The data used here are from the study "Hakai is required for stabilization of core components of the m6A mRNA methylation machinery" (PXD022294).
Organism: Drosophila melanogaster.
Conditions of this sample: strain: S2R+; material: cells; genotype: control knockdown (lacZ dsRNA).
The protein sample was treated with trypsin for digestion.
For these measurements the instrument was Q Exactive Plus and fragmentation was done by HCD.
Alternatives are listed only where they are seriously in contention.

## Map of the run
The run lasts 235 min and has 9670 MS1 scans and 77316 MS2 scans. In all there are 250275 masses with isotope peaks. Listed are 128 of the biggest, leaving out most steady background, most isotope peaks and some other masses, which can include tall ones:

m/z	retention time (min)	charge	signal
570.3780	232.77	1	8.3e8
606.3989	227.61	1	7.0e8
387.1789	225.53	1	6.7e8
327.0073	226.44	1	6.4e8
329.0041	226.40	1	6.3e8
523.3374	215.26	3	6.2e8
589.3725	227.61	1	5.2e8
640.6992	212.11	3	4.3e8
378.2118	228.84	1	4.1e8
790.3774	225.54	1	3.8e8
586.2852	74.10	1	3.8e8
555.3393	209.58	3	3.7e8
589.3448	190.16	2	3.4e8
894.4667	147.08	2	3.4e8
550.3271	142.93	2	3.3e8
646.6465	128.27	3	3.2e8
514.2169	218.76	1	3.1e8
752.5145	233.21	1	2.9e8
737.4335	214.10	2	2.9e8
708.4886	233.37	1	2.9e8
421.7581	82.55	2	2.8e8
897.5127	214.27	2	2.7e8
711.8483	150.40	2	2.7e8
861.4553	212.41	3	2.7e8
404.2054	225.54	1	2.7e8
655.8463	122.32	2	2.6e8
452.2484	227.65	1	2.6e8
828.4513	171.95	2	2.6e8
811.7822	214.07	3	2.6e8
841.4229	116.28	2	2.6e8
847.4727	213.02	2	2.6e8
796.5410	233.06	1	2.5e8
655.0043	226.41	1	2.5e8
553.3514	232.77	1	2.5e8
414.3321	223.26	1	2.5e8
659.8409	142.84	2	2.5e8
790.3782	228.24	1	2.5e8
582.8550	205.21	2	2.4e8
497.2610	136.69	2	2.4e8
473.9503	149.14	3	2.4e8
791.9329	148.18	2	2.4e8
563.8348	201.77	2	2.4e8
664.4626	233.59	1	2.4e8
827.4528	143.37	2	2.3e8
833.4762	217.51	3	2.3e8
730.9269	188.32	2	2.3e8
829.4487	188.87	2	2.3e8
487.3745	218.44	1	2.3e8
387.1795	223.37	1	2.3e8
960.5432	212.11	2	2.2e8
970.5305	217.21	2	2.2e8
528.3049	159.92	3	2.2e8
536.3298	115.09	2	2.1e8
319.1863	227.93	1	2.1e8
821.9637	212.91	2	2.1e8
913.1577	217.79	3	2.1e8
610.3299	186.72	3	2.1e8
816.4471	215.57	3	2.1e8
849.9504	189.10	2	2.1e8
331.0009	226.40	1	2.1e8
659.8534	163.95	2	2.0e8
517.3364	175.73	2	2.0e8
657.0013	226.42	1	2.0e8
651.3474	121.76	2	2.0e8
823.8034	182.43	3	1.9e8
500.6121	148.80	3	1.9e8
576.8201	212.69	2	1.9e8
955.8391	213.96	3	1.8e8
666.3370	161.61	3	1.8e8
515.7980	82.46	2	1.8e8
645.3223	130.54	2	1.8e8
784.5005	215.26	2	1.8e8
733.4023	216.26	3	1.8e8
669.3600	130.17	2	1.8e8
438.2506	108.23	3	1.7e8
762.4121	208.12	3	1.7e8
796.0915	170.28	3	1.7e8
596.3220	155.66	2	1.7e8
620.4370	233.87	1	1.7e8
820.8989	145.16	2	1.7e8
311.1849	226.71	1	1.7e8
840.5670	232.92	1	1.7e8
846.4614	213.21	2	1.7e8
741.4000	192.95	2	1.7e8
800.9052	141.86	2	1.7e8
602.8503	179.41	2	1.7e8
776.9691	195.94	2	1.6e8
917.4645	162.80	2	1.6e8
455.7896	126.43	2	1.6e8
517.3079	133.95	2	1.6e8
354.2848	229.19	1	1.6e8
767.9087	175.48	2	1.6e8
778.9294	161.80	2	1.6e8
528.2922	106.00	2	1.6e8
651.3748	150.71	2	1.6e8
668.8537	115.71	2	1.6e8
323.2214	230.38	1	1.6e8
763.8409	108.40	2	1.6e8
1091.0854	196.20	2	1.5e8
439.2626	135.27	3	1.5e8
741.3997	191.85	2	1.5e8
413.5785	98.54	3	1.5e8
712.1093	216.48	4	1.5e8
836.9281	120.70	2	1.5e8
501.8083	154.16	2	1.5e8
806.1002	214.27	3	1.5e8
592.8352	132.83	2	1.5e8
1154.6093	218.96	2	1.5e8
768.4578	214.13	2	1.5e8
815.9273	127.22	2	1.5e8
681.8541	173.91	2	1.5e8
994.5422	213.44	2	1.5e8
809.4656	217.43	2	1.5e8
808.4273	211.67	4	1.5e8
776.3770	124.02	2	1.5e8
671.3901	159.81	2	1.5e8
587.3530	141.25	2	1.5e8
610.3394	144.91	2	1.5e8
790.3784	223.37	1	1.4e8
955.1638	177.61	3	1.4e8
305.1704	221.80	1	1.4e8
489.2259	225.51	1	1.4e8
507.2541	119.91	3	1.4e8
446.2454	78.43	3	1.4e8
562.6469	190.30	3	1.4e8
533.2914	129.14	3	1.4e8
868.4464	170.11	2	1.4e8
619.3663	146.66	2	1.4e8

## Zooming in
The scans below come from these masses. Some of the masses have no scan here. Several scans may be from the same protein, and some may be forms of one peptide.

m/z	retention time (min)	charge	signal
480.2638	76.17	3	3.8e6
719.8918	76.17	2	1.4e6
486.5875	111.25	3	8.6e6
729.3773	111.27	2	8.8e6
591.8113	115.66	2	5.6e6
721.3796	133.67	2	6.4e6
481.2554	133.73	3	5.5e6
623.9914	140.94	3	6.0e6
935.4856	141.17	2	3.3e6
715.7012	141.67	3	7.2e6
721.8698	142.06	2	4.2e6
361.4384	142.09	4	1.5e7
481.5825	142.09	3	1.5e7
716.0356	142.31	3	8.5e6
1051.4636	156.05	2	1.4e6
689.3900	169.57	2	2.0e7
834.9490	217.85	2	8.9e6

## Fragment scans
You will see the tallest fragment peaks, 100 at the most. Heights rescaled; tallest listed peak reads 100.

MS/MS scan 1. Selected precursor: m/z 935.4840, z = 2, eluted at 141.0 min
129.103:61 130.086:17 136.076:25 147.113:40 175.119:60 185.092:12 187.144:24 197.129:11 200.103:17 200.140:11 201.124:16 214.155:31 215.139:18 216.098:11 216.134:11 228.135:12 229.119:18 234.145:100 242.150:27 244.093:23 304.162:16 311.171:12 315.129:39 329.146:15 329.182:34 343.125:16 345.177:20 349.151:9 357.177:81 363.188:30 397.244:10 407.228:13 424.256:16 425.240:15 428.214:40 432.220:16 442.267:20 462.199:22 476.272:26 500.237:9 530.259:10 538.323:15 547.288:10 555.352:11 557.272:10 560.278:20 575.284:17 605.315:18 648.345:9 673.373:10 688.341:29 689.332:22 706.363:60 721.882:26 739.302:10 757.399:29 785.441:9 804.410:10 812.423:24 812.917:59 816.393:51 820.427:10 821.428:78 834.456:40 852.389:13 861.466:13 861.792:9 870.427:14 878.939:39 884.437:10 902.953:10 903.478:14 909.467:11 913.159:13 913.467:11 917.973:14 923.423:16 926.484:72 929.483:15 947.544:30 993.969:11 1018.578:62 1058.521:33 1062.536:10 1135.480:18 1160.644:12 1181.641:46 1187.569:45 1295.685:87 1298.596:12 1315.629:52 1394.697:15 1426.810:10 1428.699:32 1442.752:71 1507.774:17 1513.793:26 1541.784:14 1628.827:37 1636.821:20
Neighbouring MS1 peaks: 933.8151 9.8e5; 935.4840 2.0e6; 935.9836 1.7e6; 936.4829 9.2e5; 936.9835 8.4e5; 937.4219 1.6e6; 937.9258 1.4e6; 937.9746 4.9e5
Interpretation: IDQAFNYALKTELESK
Reliability: 99%
Close rivals: none found
Peak annotations: 129.103 -> y1-H2O+ | 130.086 -> y1-NH3+ | 136.076 -> immonium Y | 147.113 -> y1+ | 200.103 -> int QA | 201.124 -> a2+ | 216.098 -> int DQ-CO | 216.134 -> y2-H2O+ | 229.119 -> b2+ | 234.145 -> y2+ | 244.093 -> int DQ | 315.129 -> int DQA | 329.182 -> a3+ | 345.177 -> y3-H2O+ | 349.151 -> int NYA | 357.177 -> b3+ | 363.188 -> y3+ | 428.214 -> b4+ | 462.199 -> int DQAF | 476.272 -> y4+ | 547.288 -> a5+ | 557.272 -> b5-H2O+ | 575.284 -> b5+ | 605.315 -> y5+ | 648.345 -> y11++ | 689.332 -> b6+ | 706.363 -> y6+ | 721.882 -> y12++ | 757.399 -> y13++ | 812.423 -> y14-H2O++ | 812.917 -> y14-NH3++ | 821.428 -> y14++ | 834.456 -> y7+ | 852.389 -> b7+ | 870.427 -> y15-NH3++ | 878.939 -> y15++ | 923.423 -> b8+ | 926.484 -> p-H2O++ | 947.544 -> y8+ | 1018.578 -> y9+ | 1181.641 -> y10+ | 1295.685 -> y11+ | 1394.697 -> b12+ | 1442.752 -> y12+ | 1507.774 -> b13+ | 1513.793 -> y13+ | 1636.821 -> b14+

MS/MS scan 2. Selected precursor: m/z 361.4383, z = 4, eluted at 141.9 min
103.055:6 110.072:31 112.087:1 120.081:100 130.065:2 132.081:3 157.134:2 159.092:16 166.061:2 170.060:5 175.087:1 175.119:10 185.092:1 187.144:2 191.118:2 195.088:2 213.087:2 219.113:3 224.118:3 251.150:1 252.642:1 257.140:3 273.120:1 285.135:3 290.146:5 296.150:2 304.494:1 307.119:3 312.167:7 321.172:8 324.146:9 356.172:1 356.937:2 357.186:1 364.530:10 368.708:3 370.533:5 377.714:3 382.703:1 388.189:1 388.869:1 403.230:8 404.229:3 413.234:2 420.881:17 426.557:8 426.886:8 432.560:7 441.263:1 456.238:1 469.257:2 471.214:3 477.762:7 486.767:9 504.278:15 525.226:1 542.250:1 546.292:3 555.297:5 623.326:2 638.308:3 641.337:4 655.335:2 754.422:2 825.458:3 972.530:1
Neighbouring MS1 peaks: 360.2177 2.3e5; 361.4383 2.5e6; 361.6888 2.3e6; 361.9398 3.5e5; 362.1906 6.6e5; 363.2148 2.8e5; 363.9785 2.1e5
Interpretation: FWHFALHTLDR
Reliability: 99%
Close rivals: none found
Peak annotations: 110.072 -> immonium H | 112.087 -> immonium R-NH3 | 120.081 -> immonium F | 159.092 -> immonium W | 175.119 -> y1+ | 191.118 -> int FA-CO | 219.113 -> int FA | 251.150 -> int LH | 252.642 -> y4++ | 257.140 -> int HF-CO | 273.120 -> y2-NH3+ | 285.135 -> int HF | 290.146 -> y2+ | 296.150 -> int WH-CO | 312.167 -> y5-H2O++ | 321.172 -> y5++ | 324.146 -> int WH | 356.172 -> int HFA | 356.937 -> p-H2O++++ | 357.186 -> p-NH3++++ | 368.708 -> y6-H2O++ | 370.533 -> y9+++ | 377.714 -> y6++ | 403.230 -> y3+ | 404.229 -> y7-H2O++ | 413.234 -> y7++ | 432.560 -> y10+++ | 469.257 -> int HFAL | 471.214 -> b3+ | 477.762 -> y8-H2O++ | 486.767 -> y8++ | 504.278 -> y4+ | 542.250 -> int WHFA | 546.292 -> y9-H2O++ | 555.297 -> y9++ | 623.326 -> y5-H2O+ | 641.337 -> y5+ | 754.422 -> y6+ | 825.458 -> y7+ | 972.530 -> y8+

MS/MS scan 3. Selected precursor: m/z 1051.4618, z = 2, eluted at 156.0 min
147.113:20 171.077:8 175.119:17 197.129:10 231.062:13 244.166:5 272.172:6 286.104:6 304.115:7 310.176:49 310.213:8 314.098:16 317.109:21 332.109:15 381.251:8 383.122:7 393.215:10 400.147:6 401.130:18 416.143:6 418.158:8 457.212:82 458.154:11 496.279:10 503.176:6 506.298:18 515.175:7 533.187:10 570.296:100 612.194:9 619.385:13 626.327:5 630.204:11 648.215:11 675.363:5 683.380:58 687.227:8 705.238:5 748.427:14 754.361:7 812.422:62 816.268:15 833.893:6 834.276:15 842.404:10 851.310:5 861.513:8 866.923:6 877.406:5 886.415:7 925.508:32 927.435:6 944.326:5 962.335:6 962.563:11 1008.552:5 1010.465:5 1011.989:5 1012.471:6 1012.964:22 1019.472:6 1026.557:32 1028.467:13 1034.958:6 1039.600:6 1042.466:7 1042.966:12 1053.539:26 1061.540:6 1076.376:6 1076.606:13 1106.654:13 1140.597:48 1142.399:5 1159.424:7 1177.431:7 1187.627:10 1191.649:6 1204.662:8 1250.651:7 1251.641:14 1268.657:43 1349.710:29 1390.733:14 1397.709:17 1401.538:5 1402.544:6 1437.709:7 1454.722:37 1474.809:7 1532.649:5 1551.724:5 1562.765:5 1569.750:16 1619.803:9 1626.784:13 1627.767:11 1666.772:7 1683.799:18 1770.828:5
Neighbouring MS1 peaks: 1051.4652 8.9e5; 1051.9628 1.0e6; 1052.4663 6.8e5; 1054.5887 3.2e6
Interpretation: DDTSGGDGEQNTLEILM(ox)YK
Reliability: 99%
Close rivals: none found
Peak annotations: 147.113 -> y1+ | 231.062 -> b2+ | 304.115 -> a3+ | 310.176 -> y2+ | 314.098 -> b3-H2O+ | 317.109 -> int SGGD | 332.109 -> b3+ | 393.215 -> y3-CH4SO+ | 401.130 -> b4-H2O+ | 457.212 -> y3+ | 458.154 -> b5-H2O+ | 506.298 -> y4-CH4SO+ | 515.175 -> b6-H2O+ | 533.187 -> b6+ | 570.296 -> y4+ | 619.385 -> y5-CH4SO+ | 630.204 -> b7-H2O+ | 648.215 -> b7+ | 683.380 -> y5+ | 687.227 -> b8-H2O+ | 705.238 -> b8+ | 748.427 -> y6-CH4SO+ | 812.422 -> y6+ | 816.268 -> b9-H2O+ | 833.893 -> y15-NH3++ | 834.276 -> b9+ | 842.404 -> y15++ | 861.513 -> y7-CH4SO+ | 877.406 -> y16-NH3++ | 925.508 -> y7+ | 927.435 -> y17-H2O++ | 944.326 -> b10-H2O+ | 962.335 -> b10+ | 962.563 -> y8-CH4SO+ | 1008.552 -> y8-H2O+ | 1019.472 -> p-CH4SO++ | 1026.557 -> y8+ | 1042.466 -> p-H2O++ | 1042.966 -> p-H2O++ isotope | 1076.376 -> b11+ | 1076.606 -> y9-CH4SO+ | 1140.597 -> y9+ | 1159.424 -> b12-H2O+ | 1177.431 -> b12+ | 1204.662 -> y10-CH4SO+ | 1250.651 -> y10-H2O+ | 1251.641 -> y10-NH3+ | 1268.657 -> y10+ | 1397.709 -> y11+ | 1401.538 -> b14-H2O+ | 1402.544 -> b14-H2O+ isotope | 1437.709 -> y12-NH3+ | 1454.722 -> y12+ | 1532.649 -> b15+ | 1551.724 -> y13-H2O+ | 1562.765 -> y14-CH4SO+ | 1569.750 -> y13+ | 1619.803 -> y15-CH4SO+ | 1626.784 -> y14+ | 1666.772 -> y15-NH3+ | 1683.799 -> y15+ | 1770.828 -> y16+

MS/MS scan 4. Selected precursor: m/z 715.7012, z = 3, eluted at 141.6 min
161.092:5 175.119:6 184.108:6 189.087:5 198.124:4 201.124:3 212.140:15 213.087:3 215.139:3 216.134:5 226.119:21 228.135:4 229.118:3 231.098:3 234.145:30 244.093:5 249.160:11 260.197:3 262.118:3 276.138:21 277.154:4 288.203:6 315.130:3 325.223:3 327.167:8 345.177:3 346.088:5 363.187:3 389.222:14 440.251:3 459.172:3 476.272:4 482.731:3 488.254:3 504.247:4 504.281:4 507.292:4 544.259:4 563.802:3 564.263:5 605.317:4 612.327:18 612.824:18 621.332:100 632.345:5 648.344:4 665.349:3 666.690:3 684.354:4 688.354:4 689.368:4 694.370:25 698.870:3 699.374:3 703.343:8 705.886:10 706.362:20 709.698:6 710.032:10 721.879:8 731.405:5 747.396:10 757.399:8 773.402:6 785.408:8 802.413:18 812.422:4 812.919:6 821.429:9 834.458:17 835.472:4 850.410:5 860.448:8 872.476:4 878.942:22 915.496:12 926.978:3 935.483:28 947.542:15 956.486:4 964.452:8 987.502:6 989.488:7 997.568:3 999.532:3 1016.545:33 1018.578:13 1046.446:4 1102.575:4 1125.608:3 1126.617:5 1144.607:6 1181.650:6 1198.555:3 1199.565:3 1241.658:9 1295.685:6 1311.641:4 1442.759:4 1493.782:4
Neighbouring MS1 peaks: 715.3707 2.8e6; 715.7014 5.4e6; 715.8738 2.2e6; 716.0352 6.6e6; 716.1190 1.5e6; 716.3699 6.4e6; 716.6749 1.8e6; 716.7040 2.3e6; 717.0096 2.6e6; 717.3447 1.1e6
Against scan 1, the neutral mass is about 275.13 Da heavier. Shared peaks include that scan's y10+, y11+, y11++, y12+, y12++, y13++, y14++ and y15++. Moved by the same mass: scan 1's b2+ to 504.247 (b4+ here), b4+ to 703.343 (b6+ here), b5+ to 850.410 (b7+ here), b6+ to 964.452 (b8+ here), b8+ to 1198.555 (b10+ here).
Interpretation: M(ox)KIDQAFNYALKTELESK
Reliability: 99%
Close rivals: none found
Peak annotations: 212.140 -> b2-CH4SO+ | 216.134 -> y2-H2O+ | 234.145 -> y2+ | 276.138 -> b2+ | 315.130 -> int DQA | 325.223 -> b3-CH4SO+ | 345.177 -> y3-H2O+ | 363.187 -> y3+ | 389.222 -> b3+ | 440.251 -> b4-CH4SO+ | 476.272 -> y4+ | 482.731 -> b8++ | 504.247 -> b4+ | 564.263 -> b9++ | 605.317 -> y5+ | 648.344 -> y11++ | 666.690 -> y17+++ | 688.354 -> y6-H2O+ | 694.370 -> p-CH4SO+++ | 703.343 -> b6+ | 706.362 -> y6+ | 709.698 -> p-H2O+++ | 710.032 -> p-NH3+++ | 721.879 -> y12++ | 757.399 -> y13++ | 812.422 -> y14-H2O++ | 812.919 -> y14-NH3++ | 821.429 -> y14++ | 834.458 -> y7+ | 850.410 -> b7+ | 878.942 -> y15++ | 926.978 -> y16-NH3++ | 935.483 -> y16++ | 947.542 -> y8+ | 956.486 -> b16++ | 964.452 -> b8+ | 999.532 -> y17++ | 1018.578 -> y9+ | 1181.650 -> y10+ | 1198.555 -> b10+ | 1199.565 -> b10+ isotope | 1295.685 -> y11+ | 1311.641 -> b11+ | 1442.759 -> y12+

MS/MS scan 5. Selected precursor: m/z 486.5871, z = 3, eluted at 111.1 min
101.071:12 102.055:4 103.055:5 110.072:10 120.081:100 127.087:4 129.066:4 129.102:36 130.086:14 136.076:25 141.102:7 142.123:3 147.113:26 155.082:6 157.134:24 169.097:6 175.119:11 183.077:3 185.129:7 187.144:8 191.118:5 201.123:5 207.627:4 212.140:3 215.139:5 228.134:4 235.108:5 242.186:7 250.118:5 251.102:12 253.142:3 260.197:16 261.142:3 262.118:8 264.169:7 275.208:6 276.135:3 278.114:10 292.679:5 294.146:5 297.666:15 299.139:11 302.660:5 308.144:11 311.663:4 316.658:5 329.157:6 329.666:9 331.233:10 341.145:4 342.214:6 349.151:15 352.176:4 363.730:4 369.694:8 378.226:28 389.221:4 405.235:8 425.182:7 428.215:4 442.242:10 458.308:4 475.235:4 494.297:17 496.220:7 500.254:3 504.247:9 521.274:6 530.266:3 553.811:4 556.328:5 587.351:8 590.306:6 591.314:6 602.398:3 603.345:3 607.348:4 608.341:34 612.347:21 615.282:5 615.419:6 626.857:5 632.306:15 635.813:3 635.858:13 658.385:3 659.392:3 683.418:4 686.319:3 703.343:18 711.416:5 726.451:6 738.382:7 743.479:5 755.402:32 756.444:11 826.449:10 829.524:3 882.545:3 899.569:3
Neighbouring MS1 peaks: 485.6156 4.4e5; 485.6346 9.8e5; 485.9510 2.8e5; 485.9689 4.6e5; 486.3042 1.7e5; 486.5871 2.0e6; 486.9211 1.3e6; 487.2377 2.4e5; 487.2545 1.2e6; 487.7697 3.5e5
Against scan 4, this peptide measures about 687.34 Da lighter. The peaks in common include scan 4's b2+, b3+, b4+ and b6+. Shifted by that mass: that scan's y7+ to 147.113 (y1+ here), y8+ to 260.197 (y2+ here), y9+ to 331.233 (y3+ here), y10+ to 494.297 (y4+ here), y11+ to 608.341 (y5+ here).
Interpretation: M(ox)KIDQAFNYALK
Reliability: 99%
Close rivals: none found
Peak annotations: 101.071 -> immonium Q | 120.081 -> immonium F | 129.102 -> y1-H2O+ | 130.086 -> y1-NH3+ | 136.076 -> immonium Y | 147.113 -> y1+ | 157.134 -> int AL-CO | 185.129 -> int AL | 212.140 -> b2-CH4SO+ | 235.108 -> int YA | 242.186 -> y2-H2O+ | 250.118 -> int NY-CO | 260.197 -> y2+ | 262.118 -> int FN | 276.135 -> b2+ | 278.114 -> int NY | 308.144 -> b5-NH3++ | 316.658 -> b5++ | 331.233 -> y3+ | 349.151 -> int NYA | 352.176 -> b6++ | 369.694 -> y6-NH3++ | 389.221 -> b3+ | 425.182 -> int FNY | 428.215 -> int IDQA | 494.297 -> y4+ | 496.220 -> int AFNY | 504.247 -> b4+ | 591.314 -> y5-NH3+ | 608.341 -> y5+ | 615.282 -> b5-NH3+ | 632.306 -> b5+ | 686.319 -> b6-NH3+ | 703.343 -> b6+ | 738.382 -> y6-NH3+ | 755.402 -> y6+ | 826.449 -> y7+
Apparently also in the isolation window: GRDLIGVQNLIKK, charge 3, m/z 485.30; its peaks: 275.208 -> y2+ | 329.157 -> b3+ | 442.242 -> b4+ | 612.347 -> b6+ | 615.419 -> y5+ | 711.416 -> b7+ | 743.479 -> y6+ | 899.569 -> y8+

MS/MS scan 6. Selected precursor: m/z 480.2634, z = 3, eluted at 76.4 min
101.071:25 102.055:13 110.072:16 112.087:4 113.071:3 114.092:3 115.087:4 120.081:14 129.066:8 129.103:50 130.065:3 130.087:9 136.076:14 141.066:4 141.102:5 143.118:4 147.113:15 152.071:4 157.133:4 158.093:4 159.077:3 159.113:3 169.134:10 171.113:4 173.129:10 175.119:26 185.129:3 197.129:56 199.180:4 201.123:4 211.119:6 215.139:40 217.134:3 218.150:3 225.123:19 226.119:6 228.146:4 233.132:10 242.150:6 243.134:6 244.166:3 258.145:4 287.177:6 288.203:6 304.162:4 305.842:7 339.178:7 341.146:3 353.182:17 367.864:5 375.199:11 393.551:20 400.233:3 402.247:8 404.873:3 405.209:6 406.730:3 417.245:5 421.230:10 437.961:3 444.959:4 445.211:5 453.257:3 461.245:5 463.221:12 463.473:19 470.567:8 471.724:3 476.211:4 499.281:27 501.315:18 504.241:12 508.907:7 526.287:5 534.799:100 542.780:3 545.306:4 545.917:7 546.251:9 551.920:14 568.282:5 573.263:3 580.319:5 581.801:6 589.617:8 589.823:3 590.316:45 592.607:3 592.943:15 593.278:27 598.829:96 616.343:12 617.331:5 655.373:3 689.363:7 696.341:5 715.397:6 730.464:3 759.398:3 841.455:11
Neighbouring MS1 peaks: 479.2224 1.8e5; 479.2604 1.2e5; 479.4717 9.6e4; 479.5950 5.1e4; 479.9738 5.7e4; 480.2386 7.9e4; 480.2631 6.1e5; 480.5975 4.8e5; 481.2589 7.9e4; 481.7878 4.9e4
Interpretation: ELQARPQDVNIR
Reliability: 99%
Close rivals: none found
Peak annotations: 101.071 -> immonium Q | 102.055 -> a1+ | 112.087 -> immonium R-NH3 | 158.093 -> y1-NH3+ | 175.119 -> y1+ | 215.139 -> a2+ | 225.123 -> b2-H2O+ | 226.119 -> int PQ | 228.146 -> int AR | 242.150 -> int LQ | 243.134 -> b2+ | 288.203 -> y2+ | 341.146 -> int PQD | 353.182 -> b3-H2O+ | 402.247 -> y3+ | 421.230 -> y7++ | 453.257 -> int QARP | 499.281 -> y8++ | 501.315 -> y4+ | 526.287 -> y9-NH3++ | 534.799 -> y9++ | 580.319 -> b5-H2O+ | 589.823 -> y10-H2O++ | 590.316 -> y10-NH3++ | 598.829 -> y10++ | 616.343 -> y5+ | 655.373 -> y11++ | 841.455 -> y7+

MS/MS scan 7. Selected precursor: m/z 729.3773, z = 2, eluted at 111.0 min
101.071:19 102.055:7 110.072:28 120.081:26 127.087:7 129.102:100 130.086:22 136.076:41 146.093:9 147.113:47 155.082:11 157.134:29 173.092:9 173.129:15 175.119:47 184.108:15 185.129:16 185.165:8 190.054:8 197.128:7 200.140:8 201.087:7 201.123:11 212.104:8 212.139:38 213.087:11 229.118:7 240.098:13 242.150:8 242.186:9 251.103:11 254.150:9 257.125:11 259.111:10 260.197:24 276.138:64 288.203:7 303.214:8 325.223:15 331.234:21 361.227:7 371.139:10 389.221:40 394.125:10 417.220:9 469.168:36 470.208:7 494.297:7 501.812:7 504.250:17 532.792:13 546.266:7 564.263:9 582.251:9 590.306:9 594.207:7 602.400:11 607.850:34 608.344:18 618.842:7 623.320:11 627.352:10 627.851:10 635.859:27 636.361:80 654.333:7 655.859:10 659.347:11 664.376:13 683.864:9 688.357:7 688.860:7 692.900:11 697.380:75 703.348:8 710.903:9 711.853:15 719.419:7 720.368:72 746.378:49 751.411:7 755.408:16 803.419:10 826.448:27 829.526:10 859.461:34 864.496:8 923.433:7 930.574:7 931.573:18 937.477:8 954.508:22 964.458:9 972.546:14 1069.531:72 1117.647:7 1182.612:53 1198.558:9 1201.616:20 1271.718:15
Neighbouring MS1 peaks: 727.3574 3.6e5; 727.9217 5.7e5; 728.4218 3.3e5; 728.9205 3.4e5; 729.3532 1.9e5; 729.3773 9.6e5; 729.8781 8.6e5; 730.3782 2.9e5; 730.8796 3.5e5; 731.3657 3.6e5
Same neutral mass as scan 5, in a different charge state and at about the same time. Shared peaks include that scan's b6+, y1+, y2+, y3+, y4+, y5+, y6+ and y7+.
Interpretation: M(ox)KIDQAFNYALK
Reliability: 99%
Close rivals: none found
Peak annotations: 101.071 -> immonium Q | 120.081 -> immonium F | 129.102 -> y1-H2O+ | 130.086 -> y1-NH3+ | 136.076 -> immonium Y | 147.113 -> y1+ | 212.139 -> b2-CH4SO+ | 242.186 -> y2-H2O+ | 259.111 -> b2-NH3+ | 260.197 -> y2+ | 276.138 -> b2+ | 325.223 -> b3-CH4SO+ | 331.234 -> y3+ | 361.227 -> a3+ | 389.221 -> b3+ | 494.297 -> y4+ | 504.250 -> b4+ | 564.263 -> b9++ | 608.344 -> y5+ | 655.859 -> y11++ | 697.380 -> p-CH4SO++ | 703.348 -> b6+ | 720.368 -> p-H2O++ | 755.408 -> y6+ | 826.448 -> y7+ | 937.477 -> y8-NH3+ | 954.508 -> y8+ | 964.458 -> b8+ | 1069.531 -> y9+ | 1182.612 -> y10+ | 1198.558 -> b10+
Apparently also in the isolation window: ALGPDATNLSLVKR, charge 2, m/z 727.92; its peaks: 175.119 -> y1+ | 185.129 -> b2+ | 242.150 -> b3+ | 303.214 -> y2+ | 602.400 -> y5+ | 829.526 -> y7+ | 930.574 -> y8+

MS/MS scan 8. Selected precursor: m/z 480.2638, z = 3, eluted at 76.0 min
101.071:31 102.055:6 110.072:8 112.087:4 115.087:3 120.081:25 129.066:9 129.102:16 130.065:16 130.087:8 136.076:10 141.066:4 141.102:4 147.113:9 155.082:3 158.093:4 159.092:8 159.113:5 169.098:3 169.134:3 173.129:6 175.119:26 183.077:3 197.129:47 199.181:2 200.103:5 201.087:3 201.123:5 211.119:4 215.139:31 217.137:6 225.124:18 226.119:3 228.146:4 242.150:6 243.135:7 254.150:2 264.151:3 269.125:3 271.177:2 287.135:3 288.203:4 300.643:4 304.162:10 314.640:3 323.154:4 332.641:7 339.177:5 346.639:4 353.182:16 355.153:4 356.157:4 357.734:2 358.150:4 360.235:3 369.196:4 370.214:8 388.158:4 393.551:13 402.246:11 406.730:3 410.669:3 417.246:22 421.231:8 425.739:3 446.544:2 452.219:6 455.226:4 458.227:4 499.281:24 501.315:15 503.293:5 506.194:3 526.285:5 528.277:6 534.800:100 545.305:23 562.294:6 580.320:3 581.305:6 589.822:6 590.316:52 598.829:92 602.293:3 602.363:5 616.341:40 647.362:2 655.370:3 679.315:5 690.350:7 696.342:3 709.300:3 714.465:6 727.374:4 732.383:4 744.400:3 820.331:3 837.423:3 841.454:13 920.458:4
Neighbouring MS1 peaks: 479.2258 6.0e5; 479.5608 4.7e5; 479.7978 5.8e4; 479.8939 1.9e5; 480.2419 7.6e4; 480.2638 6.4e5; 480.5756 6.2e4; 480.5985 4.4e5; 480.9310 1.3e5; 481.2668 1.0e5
The same precursor as scan 6 and at about the same time. The peaks in common include scan 6's y4+, y5+, y7+, y7++, y8++, y9++, y10++ and y11++.
Interpretation: ELQARPQDVNIR
Reliability: 99%
Close rivals: none found
Peak annotations: 101.071 -> immonium Q | 102.055 -> a1+ | 112.087 -> immonium R-NH3 | 158.093 -> y1-NH3+ | 175.119 -> y1+ | 200.103 -> int QA | 215.139 -> a2+ | 225.124 -> b2-H2O+ | 226.119 -> int PQ | 228.146 -> int AR | 242.150 -> int LQ | 243.135 -> b2+ | 271.177 -> y2-NH3+ | 288.203 -> y2+ | 353.182 -> b3-H2O+ | 402.246 -> y3+ | 421.231 -> y7++ | 499.281 -> y8++ | 501.315 -> y4+ | 526.285 -> y9-NH3++ | 534.800 -> y9++ | 580.320 -> b5-H2O+ | 581.305 -> b5-NH3+ | 589.822 -> y10-H2O++ | 590.316 -> y10-NH3++ | 598.829 -> y10++ | 616.341 -> y5+ | 655.370 -> y11++ | 727.374 -> y6-NH3+ | 744.400 -> y6+ | 841.454 -> y7+ | 920.458 -> b8-H2O+
Apparently also in the isolation window: M(ox)DKDWQAQIER, charge 3, m/z 479.23; its peaks: 304.162 -> y2+ | 417.246 -> y3+ | 506.194 -> b4+ | 545.305 -> y4+ | 820.331 -> b6+

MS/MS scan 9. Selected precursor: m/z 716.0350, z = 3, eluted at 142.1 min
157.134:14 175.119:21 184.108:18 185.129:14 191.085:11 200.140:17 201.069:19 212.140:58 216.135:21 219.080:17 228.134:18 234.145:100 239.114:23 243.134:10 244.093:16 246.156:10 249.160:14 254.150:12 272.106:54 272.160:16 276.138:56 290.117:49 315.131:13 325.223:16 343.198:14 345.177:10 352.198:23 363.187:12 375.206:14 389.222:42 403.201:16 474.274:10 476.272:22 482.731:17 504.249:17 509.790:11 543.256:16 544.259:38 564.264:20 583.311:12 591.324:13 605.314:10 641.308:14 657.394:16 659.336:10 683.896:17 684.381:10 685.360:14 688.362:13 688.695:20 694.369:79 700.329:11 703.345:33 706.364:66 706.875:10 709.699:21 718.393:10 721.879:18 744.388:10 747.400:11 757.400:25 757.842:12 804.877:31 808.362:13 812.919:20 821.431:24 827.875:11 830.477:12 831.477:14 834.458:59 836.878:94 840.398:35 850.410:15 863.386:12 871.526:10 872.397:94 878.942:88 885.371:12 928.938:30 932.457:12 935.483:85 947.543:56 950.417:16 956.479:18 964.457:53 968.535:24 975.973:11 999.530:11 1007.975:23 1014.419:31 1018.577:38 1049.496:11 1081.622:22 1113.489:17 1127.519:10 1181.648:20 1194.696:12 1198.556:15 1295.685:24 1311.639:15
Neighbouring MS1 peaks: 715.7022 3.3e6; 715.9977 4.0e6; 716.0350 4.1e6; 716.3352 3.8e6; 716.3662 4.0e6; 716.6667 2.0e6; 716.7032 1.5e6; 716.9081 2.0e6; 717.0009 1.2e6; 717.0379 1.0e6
Interpretation: M(ox)KIDQAFNYALKTELESK as its M+1 isotope
Reliability: 99%
Close rivals: none found
Peak annotations: 157.134 -> int AL-CO | 185.129 -> int AL | 212.140 -> b2-CH4SO+ | 216.135 -> y2-H2O+ | 234.145 -> y2+ | 243.134 -> int EL | 244.093 -> int DQ | 276.138 -> b2+ | 315.131 -> int DQA | 325.223 -> b3-CH4SO+ | 345.177 -> y3-H2O+ | 363.187 -> y3+ | 389.222 -> b3+ | 474.274 -> y8++ | 476.272 -> y4+ | 482.731 -> b8++ | 504.249 -> b4+ | 509.790 -> y9++ | 564.264 -> b9++ | 591.324 -> y10++ | 605.314 -> y5+ | 694.369 -> p-CH4SO+++ | 703.345 -> b6+ | 706.364 -> y6+ | 709.699 -> p-H2O+++ | 721.879 -> y12++ | 757.400 -> y13++ | 812.919 -> y14-NH3++ | 821.431 -> y14++ | 834.458 -> y7+ | 850.410 -> b7+ | 878.942 -> y15++ | 935.483 -> y16++ | 947.543 -> y8+ | 956.479 -> b16++ | 964.457 -> b8+ | 999.530 -> y17++ | 1018.577 -> y9+ | 1127.519 -> b9+ | 1181.648 -> y10+ | 1198.556 -> b10+ | 1295.685 -> y11+ | 1311.639 -> b11+

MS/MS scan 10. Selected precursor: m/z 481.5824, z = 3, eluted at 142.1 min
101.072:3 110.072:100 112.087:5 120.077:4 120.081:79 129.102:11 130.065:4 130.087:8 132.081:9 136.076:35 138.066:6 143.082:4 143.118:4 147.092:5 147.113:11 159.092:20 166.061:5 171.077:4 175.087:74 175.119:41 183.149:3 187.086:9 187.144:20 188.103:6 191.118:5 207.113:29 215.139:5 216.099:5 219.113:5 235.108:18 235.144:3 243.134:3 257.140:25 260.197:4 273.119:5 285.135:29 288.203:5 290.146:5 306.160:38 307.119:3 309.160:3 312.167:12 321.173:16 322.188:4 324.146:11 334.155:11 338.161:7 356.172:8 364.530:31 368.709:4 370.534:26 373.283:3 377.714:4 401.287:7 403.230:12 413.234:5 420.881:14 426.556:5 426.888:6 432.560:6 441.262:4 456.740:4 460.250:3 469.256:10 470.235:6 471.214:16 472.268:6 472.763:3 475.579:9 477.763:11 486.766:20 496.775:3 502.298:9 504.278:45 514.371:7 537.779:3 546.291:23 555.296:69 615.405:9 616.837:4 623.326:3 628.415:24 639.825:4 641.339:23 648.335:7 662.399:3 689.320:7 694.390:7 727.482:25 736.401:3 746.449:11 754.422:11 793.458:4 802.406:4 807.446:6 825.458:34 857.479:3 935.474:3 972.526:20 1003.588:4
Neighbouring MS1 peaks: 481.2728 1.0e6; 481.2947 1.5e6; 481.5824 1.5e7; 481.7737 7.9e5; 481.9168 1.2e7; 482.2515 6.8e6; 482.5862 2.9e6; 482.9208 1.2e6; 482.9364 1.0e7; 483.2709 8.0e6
The same neutral mass as scan 2, in a different charge state and at about the same time. Shared peaks include scan 2's y6++, y7+, y7++, y8+, y8++, y9++, y9+++ and y10+++.
Interpretation: FWHFALHTLDR
Reliability: 99%
Close rivals: none found
Peak annotations: 110.072 -> immonium H | 112.087 -> immonium R-NH3 | 120.081 -> immonium F | 159.092 -> immonium W | 175.119 -> y1+ | 187.144 -> int TL-CO | 191.118 -> int FA-CO | 215.139 -> int TL | 219.113 -> int FA | 257.140 -> int HF-CO | 273.119 -> y2-NH3+ | 285.135 -> int HF | 290.146 -> y2+ | 306.160 -> a2+ | 312.167 -> y5-H2O++ | 321.173 -> y5++ | 322.188 -> int ALH | 324.146 -> int WH | 334.155 -> b2+ | 356.172 -> int HFA | 368.709 -> y6-H2O++ | 370.534 -> y9+++ | 377.714 -> y6++ | 403.230 -> y3+ | 413.234 -> y7++ | 432.560 -> y10+++ | 469.256 -> int HFAL | 470.235 -> b7++ | 471.214 -> b3+ | 475.579 -> p-H2O+++ | 477.763 -> y8-H2O++ | 486.766 -> y8++ | 504.278 -> y4+ | 546.291 -> y9-H2O++ | 555.296 -> y9++ | 623.326 -> y5-H2O+ | 639.825 -> y10-NH3++ | 641.339 -> y5+ | 648.335 -> y10++ | 689.320 -> b5+ | 754.422 -> y6+ | 802.406 -> b6+ | 807.446 -> y7-H2O+ | 825.458 -> y7+ | 972.526 -> y8+
Apparently also in the isolation window: AYVNLLLR, charge 2, m/z 481.30; its peaks: 235.108 -> b2+ | 288.203 -> y2+ | 401.287 -> y3+ | 514.371 -> y4+ | 628.415 -> y5+ | 727.482 -> y6+

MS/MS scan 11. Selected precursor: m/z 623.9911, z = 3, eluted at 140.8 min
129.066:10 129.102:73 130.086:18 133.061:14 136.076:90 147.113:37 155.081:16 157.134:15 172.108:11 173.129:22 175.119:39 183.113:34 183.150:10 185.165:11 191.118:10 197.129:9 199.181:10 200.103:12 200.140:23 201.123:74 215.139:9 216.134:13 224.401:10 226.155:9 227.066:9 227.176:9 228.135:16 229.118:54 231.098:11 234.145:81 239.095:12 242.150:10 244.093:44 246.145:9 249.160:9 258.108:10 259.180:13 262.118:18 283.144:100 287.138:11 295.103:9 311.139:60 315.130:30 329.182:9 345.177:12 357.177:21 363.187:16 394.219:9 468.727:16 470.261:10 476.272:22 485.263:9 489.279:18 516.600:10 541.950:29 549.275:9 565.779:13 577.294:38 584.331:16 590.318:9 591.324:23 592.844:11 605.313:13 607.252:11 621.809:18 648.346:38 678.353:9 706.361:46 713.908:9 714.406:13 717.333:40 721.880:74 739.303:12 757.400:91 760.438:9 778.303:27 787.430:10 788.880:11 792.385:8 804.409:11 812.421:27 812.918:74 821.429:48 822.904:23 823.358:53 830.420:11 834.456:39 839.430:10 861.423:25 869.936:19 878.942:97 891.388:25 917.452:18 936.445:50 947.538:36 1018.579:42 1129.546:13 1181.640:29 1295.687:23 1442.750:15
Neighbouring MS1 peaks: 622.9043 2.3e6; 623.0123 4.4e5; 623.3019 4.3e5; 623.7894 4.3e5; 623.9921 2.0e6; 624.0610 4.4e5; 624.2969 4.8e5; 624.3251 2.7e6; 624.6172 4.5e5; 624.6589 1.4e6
The same neutral mass as scan 1, at another charge and at about the same time. Recurring here: that scan's y10+, y11+, y11++, y12+, y12++, y13++, y14++ and y15++.
Interpretation: IDQAFNYALKTELESK
Reliability: 99%
Close rivals: none found
Peak annotations: 129.102 -> y1-H2O+ | 130.086 -> y1-NH3+ | 136.076 -> immonium Y | 147.113 -> y1+ | 172.108 -> int QA-CO | 200.103 -> int QA | 201.123 -> a2+ | 216.134 -> y2-H2O+ | 229.118 -> b2+ | 231.098 -> int TE | 234.145 -> y2+ | 244.093 -> int DQ | 262.118 -> int FN | 315.130 -> int DQA | 329.182 -> a3+ | 345.177 -> y3-H2O+ | 357.177 -> b3+ | 363.187 -> y3+ | 476.272 -> y4+ | 591.324 -> y10++ | 605.313 -> y5+ | 648.346 -> y11++ | 706.361 -> y6+ | 721.880 -> y12++ | 757.400 -> y13++ | 812.421 -> y14-H2O++ | 812.918 -> y14-NH3++ | 821.429 -> y14++ | 834.456 -> y7+ | 869.936 -> y15-H2O++ | 878.942 -> y15++ | 947.538 -> y8+ | 1018.579 -> y9+ | 1181.640 -> y10+ | 1295.687 -> y11+ | 1442.750 -> y12+

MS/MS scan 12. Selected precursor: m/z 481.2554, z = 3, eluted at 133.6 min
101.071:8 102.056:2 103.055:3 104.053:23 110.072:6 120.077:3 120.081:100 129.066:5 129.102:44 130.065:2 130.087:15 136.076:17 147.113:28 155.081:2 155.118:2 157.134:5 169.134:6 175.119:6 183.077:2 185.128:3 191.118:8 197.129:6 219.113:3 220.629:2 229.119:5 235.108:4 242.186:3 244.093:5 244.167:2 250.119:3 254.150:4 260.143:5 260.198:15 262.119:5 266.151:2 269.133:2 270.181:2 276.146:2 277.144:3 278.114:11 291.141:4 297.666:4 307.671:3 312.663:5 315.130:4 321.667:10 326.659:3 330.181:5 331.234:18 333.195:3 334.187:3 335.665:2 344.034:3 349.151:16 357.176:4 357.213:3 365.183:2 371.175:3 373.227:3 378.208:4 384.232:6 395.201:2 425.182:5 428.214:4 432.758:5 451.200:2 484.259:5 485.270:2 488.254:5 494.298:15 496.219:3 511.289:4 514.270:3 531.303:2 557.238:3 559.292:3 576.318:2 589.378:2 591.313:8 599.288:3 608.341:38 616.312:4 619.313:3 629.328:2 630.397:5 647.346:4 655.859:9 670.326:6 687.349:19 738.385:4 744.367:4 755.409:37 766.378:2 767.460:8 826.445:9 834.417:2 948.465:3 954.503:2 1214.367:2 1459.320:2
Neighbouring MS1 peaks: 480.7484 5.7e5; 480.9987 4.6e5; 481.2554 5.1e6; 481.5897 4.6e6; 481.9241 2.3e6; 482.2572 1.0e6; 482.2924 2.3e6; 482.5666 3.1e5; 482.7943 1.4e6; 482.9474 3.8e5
Against scan 5, this peptide measures about 16.00 Da lighter. Shared peaks include that scan's y1+, y2+, y3+, y4+, y5+, y6+ and y7+. Moved by the same mass: scan 5's b2+ to 260.143, b3+ to 373.227, b4+ to 488.254, b5+ to 616.312, b6+ to 687.349.
Interpretation: MKIDQAFNYALK
Reliability: 99%
Close rivals: none found
Peak annotations: 101.071 -> immonium Q | 104.053 -> immonium M | 120.081 -> immonium F | 129.102 -> y1-H2O+ | 130.087 -> y1-NH3+ | 136.076 -> immonium Y | 147.113 -> y1+ | 157.134 -> int AL-CO | 185.128 -> int AL | 191.118 -> int AF-CO | 219.113 -> int AF | 229.119 -> int ID | 235.108 -> int YA | 242.186 -> y2-H2O+ | 244.093 -> int DQ | 250.119 -> int NY-CO | 260.143 -> b2+ | 260.198 -> y2+ | 262.119 -> int FN | 278.114 -> int NY | 315.130 -> int DQA | 331.234 -> y3+ | 335.665 -> b6-NH3++ | 349.151 -> int NYA | 357.176 -> int IDQ | 357.213 -> int KID | 373.227 -> b3+ | 378.208 -> y6++ | 425.182 -> int FNY | 428.214 -> int IDQA | 485.270 -> int KIDQ | 488.254 -> b4+ | 494.298 -> y4+ | 496.219 -> int AFNY | 591.313 -> y5-NH3+ | 599.288 -> b5-NH3+ | 608.341 -> y5+ | 616.312 -> b5+ | 647.346 -> y11-NH3++ | 655.859 -> y11++ | 670.326 -> b6-NH3+ | 687.349 -> b6+ | 738.385 -> y6-NH3+ | 755.409 -> y6+ | 826.445 -> y7+ | 834.417 -> b7+ | 948.465 -> b8+ | 954.503 -> y8+

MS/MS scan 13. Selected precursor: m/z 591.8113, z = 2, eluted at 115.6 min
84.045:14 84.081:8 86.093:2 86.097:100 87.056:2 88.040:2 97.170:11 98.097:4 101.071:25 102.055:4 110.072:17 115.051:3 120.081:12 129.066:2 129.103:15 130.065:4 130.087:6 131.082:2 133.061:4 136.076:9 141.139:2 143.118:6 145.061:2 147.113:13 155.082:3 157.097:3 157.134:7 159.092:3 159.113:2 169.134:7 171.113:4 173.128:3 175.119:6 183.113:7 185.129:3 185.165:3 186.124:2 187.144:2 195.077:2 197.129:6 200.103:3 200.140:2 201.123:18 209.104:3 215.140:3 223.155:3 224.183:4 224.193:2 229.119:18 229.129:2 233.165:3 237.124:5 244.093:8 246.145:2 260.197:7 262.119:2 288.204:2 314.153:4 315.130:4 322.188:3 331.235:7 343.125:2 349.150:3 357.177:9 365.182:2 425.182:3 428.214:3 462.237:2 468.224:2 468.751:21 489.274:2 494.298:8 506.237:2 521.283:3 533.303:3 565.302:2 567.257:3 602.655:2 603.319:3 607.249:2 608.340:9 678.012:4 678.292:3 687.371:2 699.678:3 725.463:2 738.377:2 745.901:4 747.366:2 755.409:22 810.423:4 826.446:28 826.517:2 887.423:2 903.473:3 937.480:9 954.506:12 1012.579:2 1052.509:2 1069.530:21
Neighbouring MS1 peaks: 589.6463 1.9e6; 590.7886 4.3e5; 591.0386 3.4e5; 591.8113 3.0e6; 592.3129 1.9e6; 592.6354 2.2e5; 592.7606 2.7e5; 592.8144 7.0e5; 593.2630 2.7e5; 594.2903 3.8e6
Compared with scan 12, this peptide measures about 259.14 Da lighter. Recurring here: scan 12's y1+, y2+, y3+, y4+, y5+, y6+, y7+ and y8+. Shifted by that mass: that scan's b4+ to 229.119 (b2+ here), b5+ to 357.177 (b3+ here), b6+ to 428.214 (b4+ here).
Interpretation: IDQAFNYALK
Reliability: 99%
Close rivals: none found
Peak annotations: 84.045 -> immonium Q-NH3 | 84.081 -> immonium K-NH3 | 86.097 -> immonium L/I | 87.056 -> immonium N | 88.040 -> immonium D | 101.071 -> immonium Q | 120.081 -> immonium F | 129.103 -> y1-H2O+ | 130.087 -> y1-NH3+ | 136.076 -> immonium Y | 147.113 -> y1+ | 157.134 -> int AL-CO | 185.129 -> int AL | 200.103 -> int QA | 201.123 -> a2+ | 229.119 -> b2+ | 244.093 -> int DQ | 260.197 -> y2+ | 262.119 -> int FN | 315.130 -> int DQA | 331.235 -> y3+ | 349.150 -> int NYA | 357.177 -> b3+ | 425.182 -> int FNY | 428.214 -> b4+ | 462.237 -> int NYAL | 494.298 -> y4+ | 608.340 -> y5+ | 738.377 -> y6-NH3+ | 755.409 -> y6+ | 826.446 -> y7+ | 937.480 -> y8-NH3+ | 954.506 -> y8+ | 1052.509 -> y9-NH3+ | 1069.530 -> y9+

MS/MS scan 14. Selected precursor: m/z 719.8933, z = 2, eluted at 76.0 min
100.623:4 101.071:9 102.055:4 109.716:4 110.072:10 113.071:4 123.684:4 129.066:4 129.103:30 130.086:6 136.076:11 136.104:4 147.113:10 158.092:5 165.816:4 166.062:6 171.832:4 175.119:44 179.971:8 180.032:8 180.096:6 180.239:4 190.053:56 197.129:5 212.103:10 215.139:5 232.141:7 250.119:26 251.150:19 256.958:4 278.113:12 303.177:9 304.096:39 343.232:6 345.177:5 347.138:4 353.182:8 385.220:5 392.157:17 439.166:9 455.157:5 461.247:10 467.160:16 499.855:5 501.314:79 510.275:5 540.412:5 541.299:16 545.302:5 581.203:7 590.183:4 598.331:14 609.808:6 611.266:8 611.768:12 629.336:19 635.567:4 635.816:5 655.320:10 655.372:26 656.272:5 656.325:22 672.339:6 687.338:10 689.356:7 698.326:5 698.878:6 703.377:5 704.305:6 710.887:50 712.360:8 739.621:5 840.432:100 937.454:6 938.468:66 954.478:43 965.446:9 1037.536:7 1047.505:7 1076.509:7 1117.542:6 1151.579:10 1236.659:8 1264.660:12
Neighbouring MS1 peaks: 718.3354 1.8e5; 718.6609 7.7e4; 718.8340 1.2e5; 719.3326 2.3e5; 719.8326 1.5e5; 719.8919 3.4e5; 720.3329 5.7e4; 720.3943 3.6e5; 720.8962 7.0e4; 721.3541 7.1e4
Same neutral mass as scan 8, in a different charge state and at about the same time. The peaks in common include that scan's y1+, y4+ and y11++.
Interpretation: ELQARPQDVNIR
Reliability: 95%
Close rivals: none found
Peak annotations: 101.071 -> immonium Q | 102.055 -> a1+ | 158.092 -> y1-NH3+ | 175.119 -> y1+ | 215.139 -> a2+ | 353.182 -> b3-H2O+ | 385.220 -> y3-NH3+ | 501.314 -> y4+ | 598.331 -> b5+ | 655.372 -> y11++ | 710.887 -> p-H2O++ | 938.468 -> b8+ | 1037.536 -> b9+ | 1151.579 -> b10+ | 1264.660 -> b11+

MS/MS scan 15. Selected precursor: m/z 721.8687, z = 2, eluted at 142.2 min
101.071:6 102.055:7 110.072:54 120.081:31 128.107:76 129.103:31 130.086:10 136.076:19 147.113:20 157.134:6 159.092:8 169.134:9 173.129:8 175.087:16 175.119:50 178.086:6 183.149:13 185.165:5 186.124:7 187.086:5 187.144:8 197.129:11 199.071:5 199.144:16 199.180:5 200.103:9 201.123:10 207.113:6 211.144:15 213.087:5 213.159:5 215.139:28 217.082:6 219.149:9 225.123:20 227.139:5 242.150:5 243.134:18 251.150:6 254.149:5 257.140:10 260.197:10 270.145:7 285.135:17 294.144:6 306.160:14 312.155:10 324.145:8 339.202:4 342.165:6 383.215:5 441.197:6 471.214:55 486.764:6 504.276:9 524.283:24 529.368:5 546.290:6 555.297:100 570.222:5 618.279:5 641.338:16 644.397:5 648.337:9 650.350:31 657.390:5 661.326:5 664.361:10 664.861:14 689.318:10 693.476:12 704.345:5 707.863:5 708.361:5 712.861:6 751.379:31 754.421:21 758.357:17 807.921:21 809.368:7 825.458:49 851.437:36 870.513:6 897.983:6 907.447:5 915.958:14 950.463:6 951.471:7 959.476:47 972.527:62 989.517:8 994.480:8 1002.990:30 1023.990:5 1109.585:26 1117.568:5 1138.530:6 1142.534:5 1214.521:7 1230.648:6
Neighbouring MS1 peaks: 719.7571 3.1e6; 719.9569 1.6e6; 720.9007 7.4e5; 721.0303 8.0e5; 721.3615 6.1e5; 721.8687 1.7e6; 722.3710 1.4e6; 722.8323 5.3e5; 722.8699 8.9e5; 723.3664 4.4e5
Same neutral mass as scan 2, at another charge and at about the same time. Recurring here: that scan's y1+, y4+, y5+, y6+, y7+, y8+, y8++ and y9++.
Interpretation: FWHFALHTLDR
Reliability: 99%
Close rivals: none found
Peak annotations: 110.072 -> immonium H | 120.081 -> immonium F | 159.092 -> immonium W | 175.119 -> y1+ | 306.160 -> a2+ | 471.214 -> b3+ | 486.764 -> y8++ | 504.276 -> y4+ | 546.290 -> y9-H2O++ | 555.297 -> y9++ | 618.279 -> b4+ | 641.338 -> y5+ | 648.337 -> y10++ | 661.326 -> a5+ | 689.318 -> b5+ | 712.861 -> p-H2O++ | 754.421 -> y6+ | 825.458 -> y7+ | 972.527 -> y8+ | 1109.585 -> y9+

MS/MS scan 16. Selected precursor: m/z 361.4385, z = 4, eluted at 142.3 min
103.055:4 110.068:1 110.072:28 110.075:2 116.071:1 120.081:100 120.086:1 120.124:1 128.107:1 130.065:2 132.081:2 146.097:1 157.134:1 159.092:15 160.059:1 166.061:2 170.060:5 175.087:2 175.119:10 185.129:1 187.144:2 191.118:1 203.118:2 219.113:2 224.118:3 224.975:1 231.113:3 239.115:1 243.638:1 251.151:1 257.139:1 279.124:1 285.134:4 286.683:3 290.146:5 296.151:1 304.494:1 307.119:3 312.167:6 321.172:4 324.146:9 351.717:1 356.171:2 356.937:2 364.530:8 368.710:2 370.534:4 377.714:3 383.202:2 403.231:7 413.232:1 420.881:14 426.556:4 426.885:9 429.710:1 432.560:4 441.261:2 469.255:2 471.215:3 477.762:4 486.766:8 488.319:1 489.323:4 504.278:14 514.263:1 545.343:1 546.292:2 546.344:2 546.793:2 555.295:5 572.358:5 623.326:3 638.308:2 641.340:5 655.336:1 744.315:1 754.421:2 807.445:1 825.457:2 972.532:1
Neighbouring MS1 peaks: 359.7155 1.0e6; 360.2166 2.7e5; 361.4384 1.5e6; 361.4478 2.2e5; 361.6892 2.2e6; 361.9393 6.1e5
Same neutral mass as scan 10, in a different charge state and at about the same time. Shared peaks include scan 10's y6++, y7+, y7++, y8+, y8++, y9++, y9+++ and y10+++.
Interpretation: FWHFALHTLDR
Reliability: 99%
Close rivals: none found
Peak annotations: 110.072 -> immonium H | 120.081 -> immonium F | 157.134 -> int AL-CO | 159.092 -> immonium W | 175.119 -> y1+ | 185.129 -> int AL | 191.118 -> int FA-CO | 219.113 -> int FA | 239.115 -> int HT | 243.638 -> y4-H2O++ | 251.151 -> int LH | 257.139 -> int HF-CO | 285.134 -> int HF | 290.146 -> y2+ | 296.151 -> int WH-CO | 312.167 -> y5-H2O++ | 321.172 -> y5++ | 324.146 -> int WH | 356.171 -> int HFA | 356.937 -> p-H2O++++ | 368.710 -> y6-H2O++ | 370.534 -> y9+++ | 377.714 -> y6++ | 403.231 -> y3+ | 413.232 -> y7++ | 432.560 -> y10+++ | 469.255 -> int HFAL | 471.215 -> b3+ | 477.762 -> y8-H2O++ | 486.766 -> y8++ | 504.278 -> y4+ | 546.292 -> y9-H2O++ | 546.793 -> y9-H2O++ isotope | 555.295 -> y9++ | 623.326 -> y5-H2O+ | 641.340 -> y5+ | 754.421 -> y6+ | 807.445 -> y7-H2O+ | 825.457 -> y7+ | 972.532 -> y8+

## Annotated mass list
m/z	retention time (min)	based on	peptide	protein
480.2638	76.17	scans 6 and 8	ELQARPQDVNIR	Nup358
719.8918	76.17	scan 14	ELQARPQDVNIR	Nup358
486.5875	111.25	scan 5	M(ox)KIDQAFNYALK	Nup358
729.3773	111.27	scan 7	M(ox)KIDQAFNYALK	Nup358
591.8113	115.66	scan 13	IDQAFNYALK	Nup358
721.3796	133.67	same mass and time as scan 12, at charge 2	MKIDQAFNYALK	Nup358
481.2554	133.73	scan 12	MKIDQAFNYALK	Nup358
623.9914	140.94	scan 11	IDQAFNYALKTELESK	Nup358
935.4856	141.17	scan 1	IDQAFNYALKTELESK	Nup358
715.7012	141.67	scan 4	M(ox)KIDQAFNYALKTELESK	Nup358
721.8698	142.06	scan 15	FWHFALHTLDR	Nup358
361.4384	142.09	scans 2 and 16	FWHFALHTLDR	Nup358
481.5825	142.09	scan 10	FWHFALHTLDR	Nup358
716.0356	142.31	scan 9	M(ox)KIDQAFNYALKTELESK as its M+1 isotope	Nup358
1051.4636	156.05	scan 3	DDTSGGDGEQNTLEILM(ox)YK	Nup358
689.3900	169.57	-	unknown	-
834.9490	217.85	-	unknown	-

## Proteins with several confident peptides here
- Scans 1, 2, 3, 4, 5, 6, 7, 8, 9, 10, 11, 12, 13, 14, 15 and 16: 7 peptides of E3 SUMO-protein ligase RanBP2 (Nup358, A0A0B4K7J2). These scans cover residues 152-182, 193-210 and 242-252 of its 2718 residues.